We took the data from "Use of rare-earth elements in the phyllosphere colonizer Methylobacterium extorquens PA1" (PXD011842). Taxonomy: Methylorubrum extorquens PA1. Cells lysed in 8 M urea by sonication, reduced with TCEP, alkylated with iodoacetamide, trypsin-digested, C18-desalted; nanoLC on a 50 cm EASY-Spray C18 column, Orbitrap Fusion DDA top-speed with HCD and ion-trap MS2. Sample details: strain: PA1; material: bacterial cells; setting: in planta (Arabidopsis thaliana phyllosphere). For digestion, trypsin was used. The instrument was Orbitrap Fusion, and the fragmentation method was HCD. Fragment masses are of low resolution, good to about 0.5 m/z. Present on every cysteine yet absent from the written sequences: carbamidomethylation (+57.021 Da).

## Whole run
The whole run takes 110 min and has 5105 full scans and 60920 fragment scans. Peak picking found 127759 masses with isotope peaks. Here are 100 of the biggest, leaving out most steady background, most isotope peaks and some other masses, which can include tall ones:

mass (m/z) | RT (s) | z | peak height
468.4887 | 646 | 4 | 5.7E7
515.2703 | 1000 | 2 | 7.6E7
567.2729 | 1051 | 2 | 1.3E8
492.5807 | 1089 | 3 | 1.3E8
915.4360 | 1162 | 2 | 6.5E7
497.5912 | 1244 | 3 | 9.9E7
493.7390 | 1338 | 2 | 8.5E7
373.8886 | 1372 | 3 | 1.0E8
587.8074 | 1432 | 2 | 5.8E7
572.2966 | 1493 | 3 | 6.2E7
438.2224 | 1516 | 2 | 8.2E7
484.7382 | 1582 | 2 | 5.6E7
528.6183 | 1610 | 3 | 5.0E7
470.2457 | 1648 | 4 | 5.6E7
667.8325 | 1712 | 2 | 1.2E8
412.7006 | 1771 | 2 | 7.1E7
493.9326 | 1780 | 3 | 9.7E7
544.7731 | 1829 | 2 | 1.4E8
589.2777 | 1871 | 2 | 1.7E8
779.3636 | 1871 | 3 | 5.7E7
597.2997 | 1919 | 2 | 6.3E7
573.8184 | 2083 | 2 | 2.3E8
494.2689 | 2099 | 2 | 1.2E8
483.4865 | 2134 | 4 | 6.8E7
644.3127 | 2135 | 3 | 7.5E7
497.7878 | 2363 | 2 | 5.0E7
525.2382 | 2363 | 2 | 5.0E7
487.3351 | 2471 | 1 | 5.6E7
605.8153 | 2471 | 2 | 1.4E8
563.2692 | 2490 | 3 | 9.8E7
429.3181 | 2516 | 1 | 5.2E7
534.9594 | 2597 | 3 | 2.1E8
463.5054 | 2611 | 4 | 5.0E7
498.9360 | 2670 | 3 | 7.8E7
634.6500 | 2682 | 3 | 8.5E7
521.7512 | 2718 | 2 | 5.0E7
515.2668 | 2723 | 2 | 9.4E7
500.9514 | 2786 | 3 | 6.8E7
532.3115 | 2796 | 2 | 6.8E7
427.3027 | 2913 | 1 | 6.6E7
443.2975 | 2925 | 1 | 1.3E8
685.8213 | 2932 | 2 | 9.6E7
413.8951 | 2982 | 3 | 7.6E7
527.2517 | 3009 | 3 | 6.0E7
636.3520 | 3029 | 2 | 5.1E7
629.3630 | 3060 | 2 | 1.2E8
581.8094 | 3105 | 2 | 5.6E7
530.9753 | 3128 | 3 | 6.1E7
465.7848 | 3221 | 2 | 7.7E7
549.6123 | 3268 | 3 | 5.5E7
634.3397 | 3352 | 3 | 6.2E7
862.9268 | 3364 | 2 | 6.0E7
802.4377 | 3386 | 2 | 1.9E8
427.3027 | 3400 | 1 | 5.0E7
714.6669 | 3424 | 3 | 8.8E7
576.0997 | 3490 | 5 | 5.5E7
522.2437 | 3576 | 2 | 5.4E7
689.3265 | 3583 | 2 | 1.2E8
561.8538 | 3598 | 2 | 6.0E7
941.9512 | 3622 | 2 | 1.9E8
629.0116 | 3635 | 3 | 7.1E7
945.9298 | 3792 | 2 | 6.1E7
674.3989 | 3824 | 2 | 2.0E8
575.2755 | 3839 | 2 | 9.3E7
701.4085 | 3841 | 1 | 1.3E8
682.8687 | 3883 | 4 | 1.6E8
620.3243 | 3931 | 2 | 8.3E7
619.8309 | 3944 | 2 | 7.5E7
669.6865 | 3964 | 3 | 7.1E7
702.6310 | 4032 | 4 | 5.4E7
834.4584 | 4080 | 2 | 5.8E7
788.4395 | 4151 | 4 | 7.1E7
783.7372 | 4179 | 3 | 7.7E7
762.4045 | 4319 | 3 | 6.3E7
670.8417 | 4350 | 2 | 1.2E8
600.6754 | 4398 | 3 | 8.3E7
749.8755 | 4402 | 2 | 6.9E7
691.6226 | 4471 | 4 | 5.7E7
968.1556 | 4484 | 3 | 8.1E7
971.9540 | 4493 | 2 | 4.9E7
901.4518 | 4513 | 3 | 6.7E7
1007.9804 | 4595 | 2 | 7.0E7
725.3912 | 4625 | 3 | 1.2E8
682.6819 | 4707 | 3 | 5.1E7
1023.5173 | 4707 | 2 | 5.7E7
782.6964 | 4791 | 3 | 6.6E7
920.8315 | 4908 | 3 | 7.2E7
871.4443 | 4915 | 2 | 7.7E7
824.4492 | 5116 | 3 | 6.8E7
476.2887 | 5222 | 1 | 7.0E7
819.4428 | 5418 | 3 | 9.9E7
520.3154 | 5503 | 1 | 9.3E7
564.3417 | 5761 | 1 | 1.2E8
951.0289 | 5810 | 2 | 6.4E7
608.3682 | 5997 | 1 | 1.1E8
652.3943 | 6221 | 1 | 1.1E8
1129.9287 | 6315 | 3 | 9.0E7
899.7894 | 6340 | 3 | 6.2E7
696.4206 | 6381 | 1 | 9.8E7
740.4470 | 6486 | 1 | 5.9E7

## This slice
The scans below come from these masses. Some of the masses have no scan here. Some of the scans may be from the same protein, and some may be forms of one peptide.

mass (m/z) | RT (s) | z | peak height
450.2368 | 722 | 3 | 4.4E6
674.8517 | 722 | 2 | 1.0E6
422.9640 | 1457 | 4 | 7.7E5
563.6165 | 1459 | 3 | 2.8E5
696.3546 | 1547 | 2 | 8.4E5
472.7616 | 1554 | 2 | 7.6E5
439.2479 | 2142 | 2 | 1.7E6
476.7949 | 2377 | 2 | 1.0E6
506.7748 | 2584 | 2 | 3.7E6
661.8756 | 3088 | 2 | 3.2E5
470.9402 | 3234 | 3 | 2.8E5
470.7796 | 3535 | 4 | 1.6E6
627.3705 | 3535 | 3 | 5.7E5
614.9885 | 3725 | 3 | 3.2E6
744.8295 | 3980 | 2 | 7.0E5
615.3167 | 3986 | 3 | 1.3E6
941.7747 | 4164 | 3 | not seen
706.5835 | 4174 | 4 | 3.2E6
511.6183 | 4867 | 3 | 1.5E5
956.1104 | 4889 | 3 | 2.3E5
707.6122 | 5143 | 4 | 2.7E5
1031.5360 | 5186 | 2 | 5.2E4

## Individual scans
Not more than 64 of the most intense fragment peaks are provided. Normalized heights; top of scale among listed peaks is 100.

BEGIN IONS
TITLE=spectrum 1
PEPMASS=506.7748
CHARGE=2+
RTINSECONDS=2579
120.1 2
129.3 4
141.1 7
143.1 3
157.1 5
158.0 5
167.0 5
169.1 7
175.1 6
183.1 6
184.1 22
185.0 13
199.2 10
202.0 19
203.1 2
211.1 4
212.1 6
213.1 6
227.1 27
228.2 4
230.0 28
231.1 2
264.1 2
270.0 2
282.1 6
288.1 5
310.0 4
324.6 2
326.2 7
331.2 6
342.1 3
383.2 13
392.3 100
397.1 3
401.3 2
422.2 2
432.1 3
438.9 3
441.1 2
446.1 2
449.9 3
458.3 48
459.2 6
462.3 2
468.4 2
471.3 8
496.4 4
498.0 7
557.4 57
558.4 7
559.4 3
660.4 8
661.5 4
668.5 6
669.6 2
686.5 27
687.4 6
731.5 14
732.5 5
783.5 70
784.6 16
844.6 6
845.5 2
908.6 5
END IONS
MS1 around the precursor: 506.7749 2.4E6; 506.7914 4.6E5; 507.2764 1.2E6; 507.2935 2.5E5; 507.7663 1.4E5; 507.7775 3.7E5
Assigned peaks:
175.1,y1 +R
288.1,y2 +I
401.3,y3 +L
458.3,y4 +G
557.4,y5 +V
686.5,y6 +E
783.5,y7 +P
392.3,y7++
230.0,b2 +ND
157.1,y1-H2O
212.1,b2-H2O
202.0,a2
383.2,y3-H2O or y7-H2O++
459.2,y4 isotope
558.4,y5 isotope
687.4,y6 isotope
784.6,y7 isotope
Interpretation: NDPEVGLIR 99%
Source protein: Putative general stress protein (BK022_09425, A0A1S1PA54, Methylorubrum extorquens)

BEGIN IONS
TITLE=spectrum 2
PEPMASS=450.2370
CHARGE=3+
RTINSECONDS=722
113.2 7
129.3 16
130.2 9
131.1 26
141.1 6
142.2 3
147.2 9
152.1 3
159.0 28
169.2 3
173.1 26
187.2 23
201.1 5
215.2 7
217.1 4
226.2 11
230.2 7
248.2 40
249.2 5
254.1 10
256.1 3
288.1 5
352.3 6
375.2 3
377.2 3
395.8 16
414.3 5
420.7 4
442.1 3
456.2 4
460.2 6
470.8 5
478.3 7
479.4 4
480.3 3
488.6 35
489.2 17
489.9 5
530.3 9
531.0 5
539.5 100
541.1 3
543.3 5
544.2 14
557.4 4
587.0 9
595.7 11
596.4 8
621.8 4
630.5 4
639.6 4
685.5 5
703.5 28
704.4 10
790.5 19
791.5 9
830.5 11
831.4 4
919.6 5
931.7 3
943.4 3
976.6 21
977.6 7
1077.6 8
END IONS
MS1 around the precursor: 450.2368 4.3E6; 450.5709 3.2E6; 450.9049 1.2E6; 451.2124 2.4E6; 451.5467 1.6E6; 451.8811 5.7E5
Assigned peaks:
147.2,y1 +K
248.2,y2 +T
377.2,y3 +E
478.3,y4 +T
703.5,y6 +PK
352.3,y6++
790.5,y7 +S
395.8,y7++
919.6,y8 +E
976.6,y9 +G
488.6,y9++
1077.6,y10 +T
539.5,y10++
595.7,y11++ +L
639.6,y12++ +S
159.0,b2 +AS
187.2,b4++ +LT
129.3,y1-H2O
587.0,y11-H2O++
141.1,b2-H2O
254.1,b3-H2O
131.1,a2
704.4,y6 isotope
791.5,y7 isotope
977.6,y9 isotope
Interpretation: ASLTGESPKTETK 99%
Source protein: Putative general stress protein (BK022_09425, A0A1S1PA54, Methylorubrum extorquens)

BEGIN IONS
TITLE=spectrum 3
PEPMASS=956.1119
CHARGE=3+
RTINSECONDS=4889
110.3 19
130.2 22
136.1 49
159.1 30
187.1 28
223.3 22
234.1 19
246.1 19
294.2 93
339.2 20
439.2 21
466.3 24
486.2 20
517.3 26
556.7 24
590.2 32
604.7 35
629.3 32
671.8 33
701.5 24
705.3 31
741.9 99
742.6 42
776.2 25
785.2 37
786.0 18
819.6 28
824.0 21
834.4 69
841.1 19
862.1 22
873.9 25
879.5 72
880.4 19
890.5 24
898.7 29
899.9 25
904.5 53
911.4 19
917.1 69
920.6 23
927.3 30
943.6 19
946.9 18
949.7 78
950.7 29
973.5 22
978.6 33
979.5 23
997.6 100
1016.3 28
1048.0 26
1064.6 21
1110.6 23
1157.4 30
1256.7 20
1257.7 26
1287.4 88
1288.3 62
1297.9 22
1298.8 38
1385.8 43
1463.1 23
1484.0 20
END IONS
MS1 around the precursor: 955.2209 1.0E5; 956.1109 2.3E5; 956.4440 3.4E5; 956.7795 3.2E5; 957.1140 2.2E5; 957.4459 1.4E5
Assigned peaks:
246.1,y2 +VK
466.3,y4 +GY
629.3,y5 +Y
879.5,y7 +HL
978.6,y8 +V
1297.9,y11 +STM
785.2,y14++ +SPS
1287.4,y22++
904.5,y23+++ +H
294.2,b2 +(carb)-IH
705.3,b6
834.4,b7 +E
997.6,b8 +Y
1298.8,b10 +WD
1385.8,b11 +S
130.2,y1-NH3
741.9,b12++ or y13++
110.3,Imm-H
136.1,Imm-Y
159.1,Imm-W
880.4,y7 isotope
Interpretation: (carb)-IHPEQGEYWDSPSSTMVHLYGYVK 75% / something unlisted 25%
Source protein: Putative general stress protein (BK022_09425, A0A1S1PA54, Methylorubrum extorquens), if the peptide is right

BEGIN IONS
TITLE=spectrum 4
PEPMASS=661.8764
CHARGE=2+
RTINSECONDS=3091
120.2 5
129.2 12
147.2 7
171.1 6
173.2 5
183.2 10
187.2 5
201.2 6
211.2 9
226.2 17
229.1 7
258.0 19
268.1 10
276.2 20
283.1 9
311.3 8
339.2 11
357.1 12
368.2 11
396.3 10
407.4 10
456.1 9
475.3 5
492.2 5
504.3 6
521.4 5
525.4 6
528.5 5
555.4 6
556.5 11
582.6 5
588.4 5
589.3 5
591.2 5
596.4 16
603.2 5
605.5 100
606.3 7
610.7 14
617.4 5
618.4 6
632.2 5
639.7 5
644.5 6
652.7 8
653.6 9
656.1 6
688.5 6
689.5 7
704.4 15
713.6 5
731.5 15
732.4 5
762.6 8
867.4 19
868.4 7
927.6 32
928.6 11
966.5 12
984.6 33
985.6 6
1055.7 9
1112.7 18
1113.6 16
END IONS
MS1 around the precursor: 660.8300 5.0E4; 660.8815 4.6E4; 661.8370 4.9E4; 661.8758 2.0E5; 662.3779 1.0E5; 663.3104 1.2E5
Assigned peaks:
276.2,y2 +TR
504.3,y4 +VE
731.5,y7 +AGV
927.6,y9 +PV
984.6,y10 +G
1055.7,y11 +A
528.5,y11++
1112.7,y12 +G
605.5,y13++ +P
211.2,b2 +LP
268.1,b3 +G
339.2,b4 +A
396.3,b5 +G
966.5,y10-H2O
596.4,y13-H2O++
475.3,b6-H2O
183.2,a2
311.3,a4
368.2,a5
732.4,y7 isotope
928.6,y9 isotope
985.6,y10 isotope
1113.6,y12 isotope
Interpretation: LPGAGPVAGVVETR 99%
Source protein: Cellulose biosynthesis protein BcsN (bcsN, A0AAX3WIP8, Methylorubrum extorquens)

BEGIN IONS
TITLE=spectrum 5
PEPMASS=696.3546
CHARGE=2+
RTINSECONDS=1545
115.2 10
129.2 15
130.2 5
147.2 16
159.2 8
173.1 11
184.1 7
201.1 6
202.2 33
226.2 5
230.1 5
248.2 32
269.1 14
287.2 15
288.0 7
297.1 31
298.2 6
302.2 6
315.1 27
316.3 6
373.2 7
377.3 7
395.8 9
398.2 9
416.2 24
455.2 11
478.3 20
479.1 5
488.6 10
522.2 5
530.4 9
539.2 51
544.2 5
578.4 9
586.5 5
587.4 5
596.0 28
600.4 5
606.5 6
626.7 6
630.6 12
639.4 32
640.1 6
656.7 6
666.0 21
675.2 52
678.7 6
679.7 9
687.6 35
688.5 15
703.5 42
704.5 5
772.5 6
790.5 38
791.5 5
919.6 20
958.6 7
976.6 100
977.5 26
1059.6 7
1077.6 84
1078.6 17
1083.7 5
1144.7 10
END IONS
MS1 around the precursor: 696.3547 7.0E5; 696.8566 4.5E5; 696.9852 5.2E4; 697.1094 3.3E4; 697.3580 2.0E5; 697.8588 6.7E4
Compared with scan 2, the neutral mass is about 43.01 Da heavier. Recurring here: scan 2's y7, y7++, y8, y9, y10, y10++, y11++ and y12++. Moved by the same mass: scan 2's b2 to 202.2.
Assigned peaks:
147.2,y1 +K
248.2,y2 +T
377.3,y3 +E
478.3,y4 +T
606.5,y5 +K
703.5,y6 +P
790.5,y7 +S
395.8,y7++
919.6,y8 +E
976.6,y9 +G
1077.6,y10 +T
539.2,y10++
596.0,y11++ +L
639.4,y12++ +S
115.2,b1 +(carb)-A
202.2,b2 +S
315.1,b3 +L
416.2,b4 +T
1144.7,b11
129.2,y1-H2O
230.1,y2-H2O
772.5,y7-H2O
958.6,y9-H2O
1059.6,y10-H2O
530.4,y10-H2O++
630.6,y12-H2O++
184.1,b2-H2O
297.1,b3-H2O
398.2,b4-H2O
455.2,b5-H2O
287.2,a3
687.6,p-H2O++
479.1,y4 isotope
704.5,y6 isotope
791.5,y7 isotope
977.5,y9 isotope
1078.6,y10 isotope
Interpretation: (carb)-ASLTGESPKTETK 90%
Source protein: Putative general stress protein (BK022_09425, A0A1S1PA54, Methylorubrum extorquens)

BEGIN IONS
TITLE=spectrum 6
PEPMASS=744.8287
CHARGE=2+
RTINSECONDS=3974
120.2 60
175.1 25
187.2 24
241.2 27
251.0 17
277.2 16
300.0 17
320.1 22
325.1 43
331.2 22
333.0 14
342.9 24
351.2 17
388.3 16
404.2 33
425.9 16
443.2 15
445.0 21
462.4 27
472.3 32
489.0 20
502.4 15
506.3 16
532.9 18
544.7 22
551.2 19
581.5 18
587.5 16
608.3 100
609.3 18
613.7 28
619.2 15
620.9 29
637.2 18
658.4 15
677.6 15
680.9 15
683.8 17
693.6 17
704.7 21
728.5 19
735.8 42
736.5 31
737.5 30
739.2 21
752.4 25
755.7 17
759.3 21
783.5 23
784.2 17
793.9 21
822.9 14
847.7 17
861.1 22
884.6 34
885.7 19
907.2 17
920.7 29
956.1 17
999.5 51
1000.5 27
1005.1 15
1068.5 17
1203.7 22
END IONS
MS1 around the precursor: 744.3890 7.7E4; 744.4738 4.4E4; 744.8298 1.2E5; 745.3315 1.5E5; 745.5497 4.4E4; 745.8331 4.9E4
Assigned peaks:
175.1,y1 +R
404.2,y3 +TQ
551.2,y4 +F
608.3,y5 +G
884.6,y7 +FE
999.5,y8 +D
1203.7,y10 +GF
342.9,b6
752.4,b9 +FDF
325.1,b6-H2O
472.3,b7-H2O
735.8,p-H2O++
120.2,Imm-F
609.3,y5 isotope
885.7,y7 isotope
1000.5,y8 isotope
Interpretation: GGGGGGFDFEGFTQR 99%
Source protein: DnaJ domain-containing protein (KEC54_24030, A0A2N9AKA5, Methylorubrum extorquens)

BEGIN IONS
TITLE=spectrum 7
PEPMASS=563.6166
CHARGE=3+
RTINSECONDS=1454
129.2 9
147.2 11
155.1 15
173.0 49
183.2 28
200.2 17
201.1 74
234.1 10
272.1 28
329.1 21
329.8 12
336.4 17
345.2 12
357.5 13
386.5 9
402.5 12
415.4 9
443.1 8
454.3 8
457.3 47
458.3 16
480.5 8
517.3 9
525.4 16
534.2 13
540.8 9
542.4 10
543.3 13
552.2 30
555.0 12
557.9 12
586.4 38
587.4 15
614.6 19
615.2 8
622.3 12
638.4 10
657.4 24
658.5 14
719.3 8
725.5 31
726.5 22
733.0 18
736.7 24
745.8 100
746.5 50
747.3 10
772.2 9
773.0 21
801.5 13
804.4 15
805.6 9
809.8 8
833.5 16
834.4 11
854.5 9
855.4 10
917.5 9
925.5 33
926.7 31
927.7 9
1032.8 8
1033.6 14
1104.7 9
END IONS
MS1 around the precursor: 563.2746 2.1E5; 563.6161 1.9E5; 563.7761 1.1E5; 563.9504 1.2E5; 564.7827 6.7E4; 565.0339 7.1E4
Assigned peaks:
272.1,y2 +PR
457.3,y4 +GK
586.4,y5 +E
657.4,y6 +A
614.6,y11++
745.8,y13++ +FD
809.8,y14++ +Q
200.2,b2 +AQ
804.4,b7
917.5,b8 +I
552.2,b10++ +DA
543.3,b10-H2O++
557.9,p-H2O+++
458.3,y4 isotope
587.4,y5 isotope
805.6,b7 isotope
Interpretation: AQFDRGEIDAEGKPR 99%
Source protein: DnaJ domain-containing protein (KEC54_24030, A0A2N9AKA5, Methylorubrum extorquens)

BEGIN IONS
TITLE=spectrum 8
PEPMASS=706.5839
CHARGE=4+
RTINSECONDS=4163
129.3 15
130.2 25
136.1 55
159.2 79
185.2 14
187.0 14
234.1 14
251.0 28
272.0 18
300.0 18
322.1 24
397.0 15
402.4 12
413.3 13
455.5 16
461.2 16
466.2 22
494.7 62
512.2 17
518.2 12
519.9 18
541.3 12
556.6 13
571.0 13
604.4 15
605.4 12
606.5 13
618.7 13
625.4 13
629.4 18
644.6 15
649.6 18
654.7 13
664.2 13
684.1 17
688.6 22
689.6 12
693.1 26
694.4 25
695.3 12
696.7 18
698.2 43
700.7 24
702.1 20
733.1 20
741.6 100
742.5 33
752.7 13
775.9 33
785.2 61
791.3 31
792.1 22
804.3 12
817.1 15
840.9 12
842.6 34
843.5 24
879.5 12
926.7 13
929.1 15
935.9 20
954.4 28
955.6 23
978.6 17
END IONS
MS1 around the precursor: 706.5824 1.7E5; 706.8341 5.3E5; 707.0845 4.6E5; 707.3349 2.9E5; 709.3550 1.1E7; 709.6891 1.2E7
Assigned peaks:
466.2,y4
629.4,y5 +Y
879.5,y7 +HL
978.6,y8 +V
693.1,y12++
741.6,y13++ +P
494.7,y13+++
785.2,y14++ +S
842.6,y15++ +D
935.9,y16++ +W
251.0,b2 +IH
791.3,b7
954.4,b8 +Y
775.9,y14-H2O++
702.1,p-H2O++++
136.1,Imm-Y
159.2,Imm-W
Interpretation: IHPEQGEYWDSPSSTMVHLYGYVK 99%
Source protein: Putative general stress protein (BK022_09425, A0A1S1PA54, Methylorubrum extorquens)

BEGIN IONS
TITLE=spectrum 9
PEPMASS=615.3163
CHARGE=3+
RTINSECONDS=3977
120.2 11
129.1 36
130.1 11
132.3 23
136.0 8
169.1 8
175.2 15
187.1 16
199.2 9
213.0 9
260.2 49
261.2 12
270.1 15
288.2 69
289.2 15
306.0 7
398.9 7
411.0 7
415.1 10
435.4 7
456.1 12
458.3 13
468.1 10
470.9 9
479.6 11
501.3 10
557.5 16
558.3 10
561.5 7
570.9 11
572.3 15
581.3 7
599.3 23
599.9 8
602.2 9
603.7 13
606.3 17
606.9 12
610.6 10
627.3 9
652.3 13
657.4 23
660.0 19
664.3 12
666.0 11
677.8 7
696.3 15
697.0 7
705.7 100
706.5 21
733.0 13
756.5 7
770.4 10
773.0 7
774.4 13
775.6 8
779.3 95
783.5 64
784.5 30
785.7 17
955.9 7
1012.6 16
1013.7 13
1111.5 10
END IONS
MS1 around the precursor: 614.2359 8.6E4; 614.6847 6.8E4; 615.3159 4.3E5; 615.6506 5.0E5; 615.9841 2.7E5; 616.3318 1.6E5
Compared with scan 1, the neutral mass is about 831.39 Da heavier. Shared peaks include scan 1's y1, y4, y5 and y7.
Assigned peaks:
175.2,y1 +R
458.3,y4 +GLI
557.5,y5 +V
783.5,y7 +PE
1012.6,y9 +ND
599.3,y11++ +GK
705.7,y13++ +PN(deam)
470.9,y13+++
260.2,a2
288.2,b2 or y2
570.9,y10++ or b10-H2O++
779.3,y14++ or b14++
120.2,Imm-F
784.5,y7 isotope
1013.7,y9 isotope
Interpretation: TWFPN(deam)GKNDPEVGLIR 95%
Source protein: Putative general stress protein (BK022_09425, A0A1S1PA54, Methylorubrum extorquens)

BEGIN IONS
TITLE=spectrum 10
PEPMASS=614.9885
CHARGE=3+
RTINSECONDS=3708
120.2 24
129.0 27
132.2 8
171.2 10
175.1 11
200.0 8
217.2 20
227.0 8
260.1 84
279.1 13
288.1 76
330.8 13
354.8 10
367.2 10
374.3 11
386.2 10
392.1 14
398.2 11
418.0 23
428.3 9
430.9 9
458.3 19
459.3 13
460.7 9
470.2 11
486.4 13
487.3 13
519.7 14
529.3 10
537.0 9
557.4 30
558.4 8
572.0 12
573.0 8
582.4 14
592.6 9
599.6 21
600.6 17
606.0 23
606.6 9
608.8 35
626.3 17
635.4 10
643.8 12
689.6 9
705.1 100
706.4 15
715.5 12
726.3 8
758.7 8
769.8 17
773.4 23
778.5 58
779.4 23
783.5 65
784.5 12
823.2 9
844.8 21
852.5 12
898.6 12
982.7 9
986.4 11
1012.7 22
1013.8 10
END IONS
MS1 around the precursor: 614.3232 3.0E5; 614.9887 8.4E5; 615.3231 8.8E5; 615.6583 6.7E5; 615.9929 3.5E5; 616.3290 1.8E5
Relative to scan 9, the neutral mass is about 0.98 Da lighter. The peaks in common include that scan's y1, y4, y5, y7, y9 and y11++.
Assigned peaks:
175.1,y1 +R
458.3,y4 +GLI
557.4,y5 +V
783.5,y7 +PE
1012.7,y9 +ND
599.6,y11++ +GK
705.1,y13++ +PN
288.1,b2 +TW
643.8,b11++
260.1,a2
778.5,y14++ or b14++
608.8,p-H2O+++
120.2,Imm-F
558.4,y5 isotope
784.5,y7 isotope
1013.8,y9 isotope
Interpretation: TWFPNGKNDPEVGLIR 99%
Source protein: Putative general stress protein (BK022_09425, A0A1S1PA54, Methylorubrum extorquens)

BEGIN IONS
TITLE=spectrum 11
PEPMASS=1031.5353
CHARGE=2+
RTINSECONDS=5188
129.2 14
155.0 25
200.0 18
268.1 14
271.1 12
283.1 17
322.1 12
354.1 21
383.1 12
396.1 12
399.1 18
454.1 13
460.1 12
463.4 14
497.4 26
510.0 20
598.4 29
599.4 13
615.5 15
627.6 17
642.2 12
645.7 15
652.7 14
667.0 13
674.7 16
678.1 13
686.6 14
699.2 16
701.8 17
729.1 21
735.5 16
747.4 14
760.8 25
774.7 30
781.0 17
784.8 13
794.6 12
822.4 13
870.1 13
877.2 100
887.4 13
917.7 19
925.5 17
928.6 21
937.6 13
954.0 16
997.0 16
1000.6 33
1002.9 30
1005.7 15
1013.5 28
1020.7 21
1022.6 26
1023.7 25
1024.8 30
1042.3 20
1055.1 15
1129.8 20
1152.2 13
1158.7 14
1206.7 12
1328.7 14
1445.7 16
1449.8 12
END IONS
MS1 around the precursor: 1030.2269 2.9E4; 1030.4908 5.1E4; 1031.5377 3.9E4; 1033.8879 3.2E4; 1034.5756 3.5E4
Assigned peaks: nothing assigned
Interpretation: unidentified

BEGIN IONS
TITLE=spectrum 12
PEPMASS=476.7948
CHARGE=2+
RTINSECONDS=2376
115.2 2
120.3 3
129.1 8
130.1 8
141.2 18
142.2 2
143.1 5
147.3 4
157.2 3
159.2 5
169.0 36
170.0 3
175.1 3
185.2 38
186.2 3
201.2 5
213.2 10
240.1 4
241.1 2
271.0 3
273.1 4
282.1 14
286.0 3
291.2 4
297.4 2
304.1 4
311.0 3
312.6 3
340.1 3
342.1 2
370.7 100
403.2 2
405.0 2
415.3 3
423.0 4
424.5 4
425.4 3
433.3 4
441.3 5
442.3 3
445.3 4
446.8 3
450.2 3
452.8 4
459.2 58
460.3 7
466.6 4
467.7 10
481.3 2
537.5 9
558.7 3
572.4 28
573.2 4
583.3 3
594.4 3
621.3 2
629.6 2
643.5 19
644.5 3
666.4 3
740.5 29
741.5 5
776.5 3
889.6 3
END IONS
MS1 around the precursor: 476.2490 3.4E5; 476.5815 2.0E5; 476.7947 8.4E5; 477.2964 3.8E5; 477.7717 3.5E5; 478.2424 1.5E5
Assigned peaks:
147.3,y1 +K
291.2,y3 +SG
459.2,y5 +PA
572.4,y6 +L
643.5,y7 +A
740.5,y8 +P
370.7,y8++
213.2,b2 +IV
129.1,y1-H2O
441.3,y5-H2O
185.2,a2
467.7,p-H2O++
460.3,y5 isotope
573.2,y6 isotope
741.5,y8 isotope
Interpretation: IVPALPASGK 99%
Source protein: Stringent starvation protein B (KEC54_15005, A0AAX3W985, Methylorubrum extorquens)

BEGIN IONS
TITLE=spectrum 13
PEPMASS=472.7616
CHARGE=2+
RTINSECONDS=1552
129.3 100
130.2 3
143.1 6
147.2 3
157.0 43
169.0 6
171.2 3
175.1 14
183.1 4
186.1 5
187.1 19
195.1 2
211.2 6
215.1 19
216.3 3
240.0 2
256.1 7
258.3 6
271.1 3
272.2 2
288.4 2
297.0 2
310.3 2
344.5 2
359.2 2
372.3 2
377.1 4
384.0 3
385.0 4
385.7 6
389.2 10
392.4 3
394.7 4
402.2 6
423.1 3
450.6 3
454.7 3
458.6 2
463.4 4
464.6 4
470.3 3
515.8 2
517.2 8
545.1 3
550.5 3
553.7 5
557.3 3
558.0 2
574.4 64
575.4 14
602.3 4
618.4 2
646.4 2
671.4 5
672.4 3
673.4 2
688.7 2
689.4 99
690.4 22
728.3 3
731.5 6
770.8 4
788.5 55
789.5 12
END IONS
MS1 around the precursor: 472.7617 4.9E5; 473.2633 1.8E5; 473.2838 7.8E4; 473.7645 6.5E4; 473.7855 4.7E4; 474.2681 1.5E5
Assigned peaks:
175.1,y1 +R
288.4,y2 +I
389.2,y3 +T
517.2,y4 +Q
574.4,y5 +G
689.4,y6 +D
788.5,y7 +V
157.0,b2 +GV
256.1,b3 +V
557.3,y5-NH3
671.4,y6-H2O
129.3,a2
575.4,y5 isotope
690.4,y6 isotope
789.5,y7 isotope
Interpretation: GVVDGQTIR 99%
Source protein: DnaJ domain-containing protein (KEC54_24030, A0A2N9AKA5, Methylorubrum extorquens)

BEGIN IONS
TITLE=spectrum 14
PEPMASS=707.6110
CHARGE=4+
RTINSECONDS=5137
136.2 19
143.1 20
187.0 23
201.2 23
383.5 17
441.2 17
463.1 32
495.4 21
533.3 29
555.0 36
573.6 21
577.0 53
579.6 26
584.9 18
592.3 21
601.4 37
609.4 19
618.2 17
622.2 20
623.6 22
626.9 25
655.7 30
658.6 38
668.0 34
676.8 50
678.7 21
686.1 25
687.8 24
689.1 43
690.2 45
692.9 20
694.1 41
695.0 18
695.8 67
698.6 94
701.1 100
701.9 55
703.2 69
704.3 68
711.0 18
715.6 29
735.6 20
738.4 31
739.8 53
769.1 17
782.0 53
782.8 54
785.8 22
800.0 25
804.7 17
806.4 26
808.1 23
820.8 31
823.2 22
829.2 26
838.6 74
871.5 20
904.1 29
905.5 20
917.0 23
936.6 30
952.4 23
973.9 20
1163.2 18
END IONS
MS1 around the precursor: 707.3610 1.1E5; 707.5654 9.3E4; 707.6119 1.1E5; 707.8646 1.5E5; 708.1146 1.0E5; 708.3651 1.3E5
Assigned peaks:
806.4,y7
905.5,y8 +V
689.1,y12++
738.4,y13++ +V
782.0,y14++ +S
838.6,y15++ +L
973.9,y18++ +AAE
441.2,b9++
952.4,b10 +A
577.0,b12++ +AE
676.8,b14++ +LS
668.0,b14-H2O++
703.2,p-H2O++++
Interpretation: GGPIRGEDVAAELSVTLEQVAGEDKMR 90%
Source protein: DnaJ domain-containing protein (KEC54_24030, A0A2N9AKA5, Methylorubrum extorquens)

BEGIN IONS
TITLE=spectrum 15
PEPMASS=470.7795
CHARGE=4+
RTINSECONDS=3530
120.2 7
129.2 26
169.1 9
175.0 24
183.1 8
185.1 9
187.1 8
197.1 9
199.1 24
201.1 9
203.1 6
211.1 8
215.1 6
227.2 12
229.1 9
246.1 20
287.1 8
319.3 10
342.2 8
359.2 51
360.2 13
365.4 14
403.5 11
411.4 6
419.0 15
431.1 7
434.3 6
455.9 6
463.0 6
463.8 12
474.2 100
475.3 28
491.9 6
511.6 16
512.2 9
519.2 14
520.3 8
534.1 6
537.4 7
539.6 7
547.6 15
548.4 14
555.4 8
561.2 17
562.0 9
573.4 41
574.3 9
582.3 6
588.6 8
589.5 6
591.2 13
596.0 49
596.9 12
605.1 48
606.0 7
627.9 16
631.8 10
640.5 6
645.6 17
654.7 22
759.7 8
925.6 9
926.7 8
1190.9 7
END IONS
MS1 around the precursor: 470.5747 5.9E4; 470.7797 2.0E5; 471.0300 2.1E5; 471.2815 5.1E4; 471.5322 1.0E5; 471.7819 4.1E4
Assigned peaks:
175.0,y1 +R
246.1,y2 +A
359.2,y3 +L
474.2,y4 +D
573.4,y5 +V
287.1,y5++
227.2,b2 +LL
925.6,b8
511.6,b9++ +P
561.2,b10++ +V
605.1,b11++ +S
654.7,b12++ +V
229.1,y2-NH3
555.4,y5-H2O
596.0,b11-H2O++
645.6,b12-H2O++
199.1,a2
360.2,y3 isotope
475.3,y4 isotope
574.3,y5 isotope
Interpretation: LLDKGRLEPVSVVDLAR 99%
Source protein: Arabinose ABC transporter permease (BK022_07700, A0A1S1P7K4, Methylorubrum extorquens)

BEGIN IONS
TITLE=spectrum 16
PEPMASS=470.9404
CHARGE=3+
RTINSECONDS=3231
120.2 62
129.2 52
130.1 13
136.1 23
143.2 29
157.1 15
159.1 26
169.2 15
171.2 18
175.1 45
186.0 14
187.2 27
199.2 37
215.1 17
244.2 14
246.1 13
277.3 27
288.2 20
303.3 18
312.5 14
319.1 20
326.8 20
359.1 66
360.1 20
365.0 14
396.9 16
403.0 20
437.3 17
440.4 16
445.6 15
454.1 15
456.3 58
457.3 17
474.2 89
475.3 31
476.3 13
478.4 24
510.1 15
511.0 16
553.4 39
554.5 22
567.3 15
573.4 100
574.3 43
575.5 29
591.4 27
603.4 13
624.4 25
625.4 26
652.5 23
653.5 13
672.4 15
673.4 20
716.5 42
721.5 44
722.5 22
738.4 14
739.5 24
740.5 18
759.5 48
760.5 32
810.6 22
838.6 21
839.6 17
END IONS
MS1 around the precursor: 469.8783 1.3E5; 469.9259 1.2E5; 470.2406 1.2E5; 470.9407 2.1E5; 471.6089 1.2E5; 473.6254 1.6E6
Against scan 15, the neutral mass is about 469.29 Da lighter. Recurring here: scan 15's y1, y2, y3, y4 and y5. Shifted by that mass, divided by the ion's charge: that scan's b8 to 456.3 (b4 here), b9++ to 277.3 (b5++ here), b10++ to 326.8 (b6++ here).
Assigned peaks:
175.1,y1 +R
246.1,y2 +A
359.1,y3 +L
474.2,y4 +D
573.4,y5 +V
672.4,y6 +V
759.5,y7 +S
478.4,y9++ +PV
456.3,b4
553.4,b5 +P
277.3,b5++
652.5,b6 +V
326.8,b6++
739.5,b7 +S
838.6,b8 +V
157.1,y1-H2O
721.5,b7-H2O
360.1,y3 isotope
457.3,b4 isotope
475.3,y4 isotope
574.3,y5 isotope
722.5,b7-H2O isotope
Interpretation: GRLEPVSVVDLAR 99%
Source protein: Arabinose ABC transporter permease (BK022_07700, A0A1S1P7K4, Methylorubrum extorquens)

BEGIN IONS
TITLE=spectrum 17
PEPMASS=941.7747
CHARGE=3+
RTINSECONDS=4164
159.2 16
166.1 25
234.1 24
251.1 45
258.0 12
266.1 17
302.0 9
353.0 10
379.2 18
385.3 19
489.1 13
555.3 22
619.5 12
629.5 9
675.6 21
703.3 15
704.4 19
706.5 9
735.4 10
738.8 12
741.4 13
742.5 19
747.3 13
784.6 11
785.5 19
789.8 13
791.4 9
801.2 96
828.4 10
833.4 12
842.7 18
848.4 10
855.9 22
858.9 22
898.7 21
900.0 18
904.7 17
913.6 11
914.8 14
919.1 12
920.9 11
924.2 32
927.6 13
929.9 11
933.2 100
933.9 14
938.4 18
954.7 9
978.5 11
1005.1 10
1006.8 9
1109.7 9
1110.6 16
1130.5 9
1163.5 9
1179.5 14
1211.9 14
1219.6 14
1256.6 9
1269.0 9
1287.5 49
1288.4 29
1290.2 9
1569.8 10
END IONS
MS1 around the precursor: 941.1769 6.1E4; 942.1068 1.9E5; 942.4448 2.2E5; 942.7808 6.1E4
Same neutral mass as scan 8, at another charge and at about the same time. Recurring here: scan 8's b2, b7, y5, y8, y13++ and y15++.
Assigned peaks:
629.5,y5
742.5,y6 +L
978.5,y8 +VH
1109.7,y9 +M
555.3,y9++
741.4,y13++
842.7,y15++ +DS
1287.5,y22++
251.1,b2 +IH
791.4,b7
1179.5,b20++
159.2,Imm-W
Interpretation: IHPEQGEYWDSPSSTMVHLYGYVK 90%
Source protein: Putative general stress protein (BK022_09425, A0A1S1PA54, Methylorubrum extorquens)

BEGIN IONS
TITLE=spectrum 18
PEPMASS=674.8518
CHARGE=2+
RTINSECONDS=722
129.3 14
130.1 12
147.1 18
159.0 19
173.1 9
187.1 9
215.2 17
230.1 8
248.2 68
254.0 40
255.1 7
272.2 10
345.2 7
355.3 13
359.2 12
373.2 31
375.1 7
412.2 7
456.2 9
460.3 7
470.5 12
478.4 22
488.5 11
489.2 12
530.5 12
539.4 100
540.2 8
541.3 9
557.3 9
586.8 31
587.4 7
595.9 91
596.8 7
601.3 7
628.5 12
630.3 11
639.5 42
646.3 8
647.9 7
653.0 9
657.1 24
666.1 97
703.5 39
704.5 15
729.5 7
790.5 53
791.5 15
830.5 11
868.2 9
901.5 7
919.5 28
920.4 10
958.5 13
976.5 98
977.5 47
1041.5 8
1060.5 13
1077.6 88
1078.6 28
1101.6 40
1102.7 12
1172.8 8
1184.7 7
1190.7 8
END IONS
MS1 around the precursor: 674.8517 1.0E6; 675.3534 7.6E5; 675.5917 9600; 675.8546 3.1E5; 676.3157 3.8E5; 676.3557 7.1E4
Same neutral mass as scan 2, in a different charge state and at about the same time. Recurring here: that scan's y6, y7, y8, y9, y10, y10++, y11++ and y12++.
Assigned peaks:
147.1,y1 +K
248.2,y2 +T
478.4,y4 +TE
703.5,y6 +PK
790.5,y7 +S
919.5,y8 +E
976.5,y9 +G
1077.6,y10 +T
539.4,y10++
1190.7,y11 +L
595.9,y11++
639.5,y12++ +S
159.0,b2 +AS
272.2,b3 +L
373.2,b4 +T
646.3,b7 +GES
1101.6,b11
230.1,y2-H2O
359.2,y3-H2O
901.5,y8-H2O
958.5,y9-H2O
530.5,y10-H2O++
630.3,y12-H2O++
355.3,b4-H2O
412.2,b5-H2O
541.3,b6-H2O
1184.7,b12-H2O
345.2,a4
666.1,p-H2O++
704.5,y6 isotope
791.5,y7 isotope
920.4,y8 isotope
977.5,y9 isotope
1078.6,y10 isotope
1102.7,b11 isotope
Interpretation: ASLTGESPKTETK 99%
Source protein: Putative general stress protein (BK022_09425, A0A1S1PA54, Methylorubrum extorquens)

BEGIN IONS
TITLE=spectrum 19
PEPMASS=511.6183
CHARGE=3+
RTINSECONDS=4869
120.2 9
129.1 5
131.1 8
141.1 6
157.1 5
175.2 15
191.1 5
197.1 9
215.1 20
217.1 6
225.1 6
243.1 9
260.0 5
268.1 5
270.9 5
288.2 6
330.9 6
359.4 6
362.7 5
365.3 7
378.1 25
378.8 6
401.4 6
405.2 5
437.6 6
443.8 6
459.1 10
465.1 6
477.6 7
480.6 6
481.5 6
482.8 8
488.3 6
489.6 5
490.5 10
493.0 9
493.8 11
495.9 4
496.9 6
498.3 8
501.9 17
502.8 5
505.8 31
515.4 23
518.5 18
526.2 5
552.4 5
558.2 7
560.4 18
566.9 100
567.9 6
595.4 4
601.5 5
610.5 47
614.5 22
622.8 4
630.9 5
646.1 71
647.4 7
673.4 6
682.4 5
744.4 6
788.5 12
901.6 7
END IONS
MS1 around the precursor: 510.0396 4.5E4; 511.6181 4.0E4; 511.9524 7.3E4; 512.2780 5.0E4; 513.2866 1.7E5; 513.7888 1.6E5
Assigned peaks:
175.2,y1 +R
288.2,y2 +L
401.4,y3 +L
614.5,y6 +AAA
518.5,y9++ +QRH
610.5,y11++ +PS
493.0,y14+++ +AGQ
129.1,b2 +GA
498.3,b6
495.9,b10++
566.9,b12++ +AA
157.1,y1-H2O
505.8,p-H2O+++
Interpretation: GAGQPSQRHAAALLR 80% / something unlisted 20%
Source protein: Formyltransferase/hydrolase complex Fhc subunit C (Modular protein) (TK0001_4151, A0A2N9ATX7, Methylorubrum extorquens), if the peptide is right

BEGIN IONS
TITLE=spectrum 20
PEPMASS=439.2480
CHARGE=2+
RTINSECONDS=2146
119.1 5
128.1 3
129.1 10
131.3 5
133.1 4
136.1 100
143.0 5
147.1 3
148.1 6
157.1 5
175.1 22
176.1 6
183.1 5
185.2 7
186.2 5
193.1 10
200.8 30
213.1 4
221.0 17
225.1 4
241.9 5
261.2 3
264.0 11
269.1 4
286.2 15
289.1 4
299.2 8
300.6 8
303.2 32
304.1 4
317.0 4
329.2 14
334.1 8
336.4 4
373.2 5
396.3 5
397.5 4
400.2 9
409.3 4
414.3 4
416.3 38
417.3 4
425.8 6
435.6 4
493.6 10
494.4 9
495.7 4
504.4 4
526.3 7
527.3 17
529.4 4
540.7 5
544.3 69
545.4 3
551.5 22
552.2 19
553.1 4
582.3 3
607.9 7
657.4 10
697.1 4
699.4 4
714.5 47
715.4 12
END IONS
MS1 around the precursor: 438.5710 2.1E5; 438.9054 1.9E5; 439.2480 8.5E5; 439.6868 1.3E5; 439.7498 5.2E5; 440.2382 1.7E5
Assigned peaks:
175.1,y1 +R
303.2,y2 +Q
416.3,y3 +I
544.3,y4 +Q
657.4,y5 +I
329.2,y5++
714.5,y6 +G
221.0,b2 +YG
334.1,b3 +I
157.1,y1-H2O
286.2,y2-NH3
527.3,y4-NH3
193.1,a2
417.3,y3 isotope
545.4,y4 isotope
715.4,y6 isotope
Interpretation: YGIQIQR 99%
Source protein: Large exoprotein involved in heme utilization or adhesion (BK022_13310, A0A1S1P5E8, Methylorubrum extorquens)

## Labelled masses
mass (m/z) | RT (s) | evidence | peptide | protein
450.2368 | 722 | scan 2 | ASLTGESPKTETK | Putative general stress protein (A0A1S1PA54)
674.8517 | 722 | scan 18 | ASLTGESPKTETK | Putative general stress protein (A0A1S1PA54)
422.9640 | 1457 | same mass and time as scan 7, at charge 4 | AQFDRGEIDAEGKPR | DnaJ domain-containing protein (A0A2N9AKA5)
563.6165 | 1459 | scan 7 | AQFDRGEIDAEGKPR | DnaJ domain-containing protein (A0A2N9AKA5)
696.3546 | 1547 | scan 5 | (carb)-ASLTGESPKTETK | Putative general stress protein (A0A1S1PA54)
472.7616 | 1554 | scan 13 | GVVDGQTIR | DnaJ domain-containing protein (A0A2N9AKA5)
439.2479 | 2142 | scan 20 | YGIQIQR | Large exoprotein involved in heme utilization or adhesion (A0A1S1P5E8)
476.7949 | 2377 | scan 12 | IVPALPASGK | Stringent starvation protein B (A0AAX3W985)
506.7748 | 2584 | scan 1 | NDPEVGLIR | Putative general stress protein (A0A1S1PA54)
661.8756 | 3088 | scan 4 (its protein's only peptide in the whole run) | LPGAGPVAGVVETR | bcsN (rests on one peptide)
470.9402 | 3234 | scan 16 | GRLEPVSVVDLAR | Arabinose ABC transporter permease (A0A1S1P7K4)
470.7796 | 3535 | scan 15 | LLDKGRLEPVSVVDLAR | Arabinose ABC transporter permease (A0A1S1P7K4)
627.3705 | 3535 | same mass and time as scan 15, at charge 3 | LLDKGRLEPVSVVDLAR | Arabinose ABC transporter permease (A0A1S1P7K4)
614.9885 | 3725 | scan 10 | TWFPNGKNDPEVGLIR | Putative general stress protein (A0A1S1PA54)
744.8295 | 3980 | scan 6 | GGGGGGFDFEGFTQR | DnaJ domain-containing protein (A0A2N9AKA5)
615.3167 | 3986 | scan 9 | TWFPN(deam)GKNDPEVGLIR | Putative general stress protein (A0A1S1PA54)
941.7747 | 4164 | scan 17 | IHPEQGEYWDSPSSTMVHLYGYVK | Putative general stress protein (A0A1S1PA54)
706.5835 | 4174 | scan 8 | IHPEQGEYWDSPSSTMVHLYGYVK | Putative general stress protein (A0A1S1PA54)
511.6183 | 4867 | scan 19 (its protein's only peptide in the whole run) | GAGQPSQRHAAALLR (uncertain) | Formyltransferase/hydrolase complex Fhc subunit C (Modular protein) (A0A2N9ATX7), if the peptide is right (rests on one peptide)
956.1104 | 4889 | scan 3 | (carb)-IHPEQGEYWDSPSSTMVHLYGYVK (uncertain) | Putative general stress protein (A0A1S1PA54), if the peptide is right
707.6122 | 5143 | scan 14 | GGPIRGEDVAAELSVTLEQVAGEDKMR | DnaJ domain-containing protein (A0A2N9AKA5)
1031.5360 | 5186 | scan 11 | unassigned | -

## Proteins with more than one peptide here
- Scans 1, 2, 5, 8, 9, 10, 17 and 18: 4 peptides of Putative general stress protein (BK022_09425, A0A1S1PA54, Methylorubrum extorquens). These scans cover residues 110-162 of its 167 residues. Scan 3 may belong here too.
- Scans 6, 7, 13 and 14: 4 peptides of DnaJ domain-containing protein (KEC54_24030, A0A2N9AKA5, Methylorubrum extorquens). These scans cover residues 61-75, 90-104, 140-166 and 182-190 of its 314 residues.
- Scans 15 and 16: 2 peptides of Arabinose ABC transporter permease (BK022_07700, A0A1S1P7K4, Methylorubrum extorquens). These scans cover residues 236-252 of its 444 residues.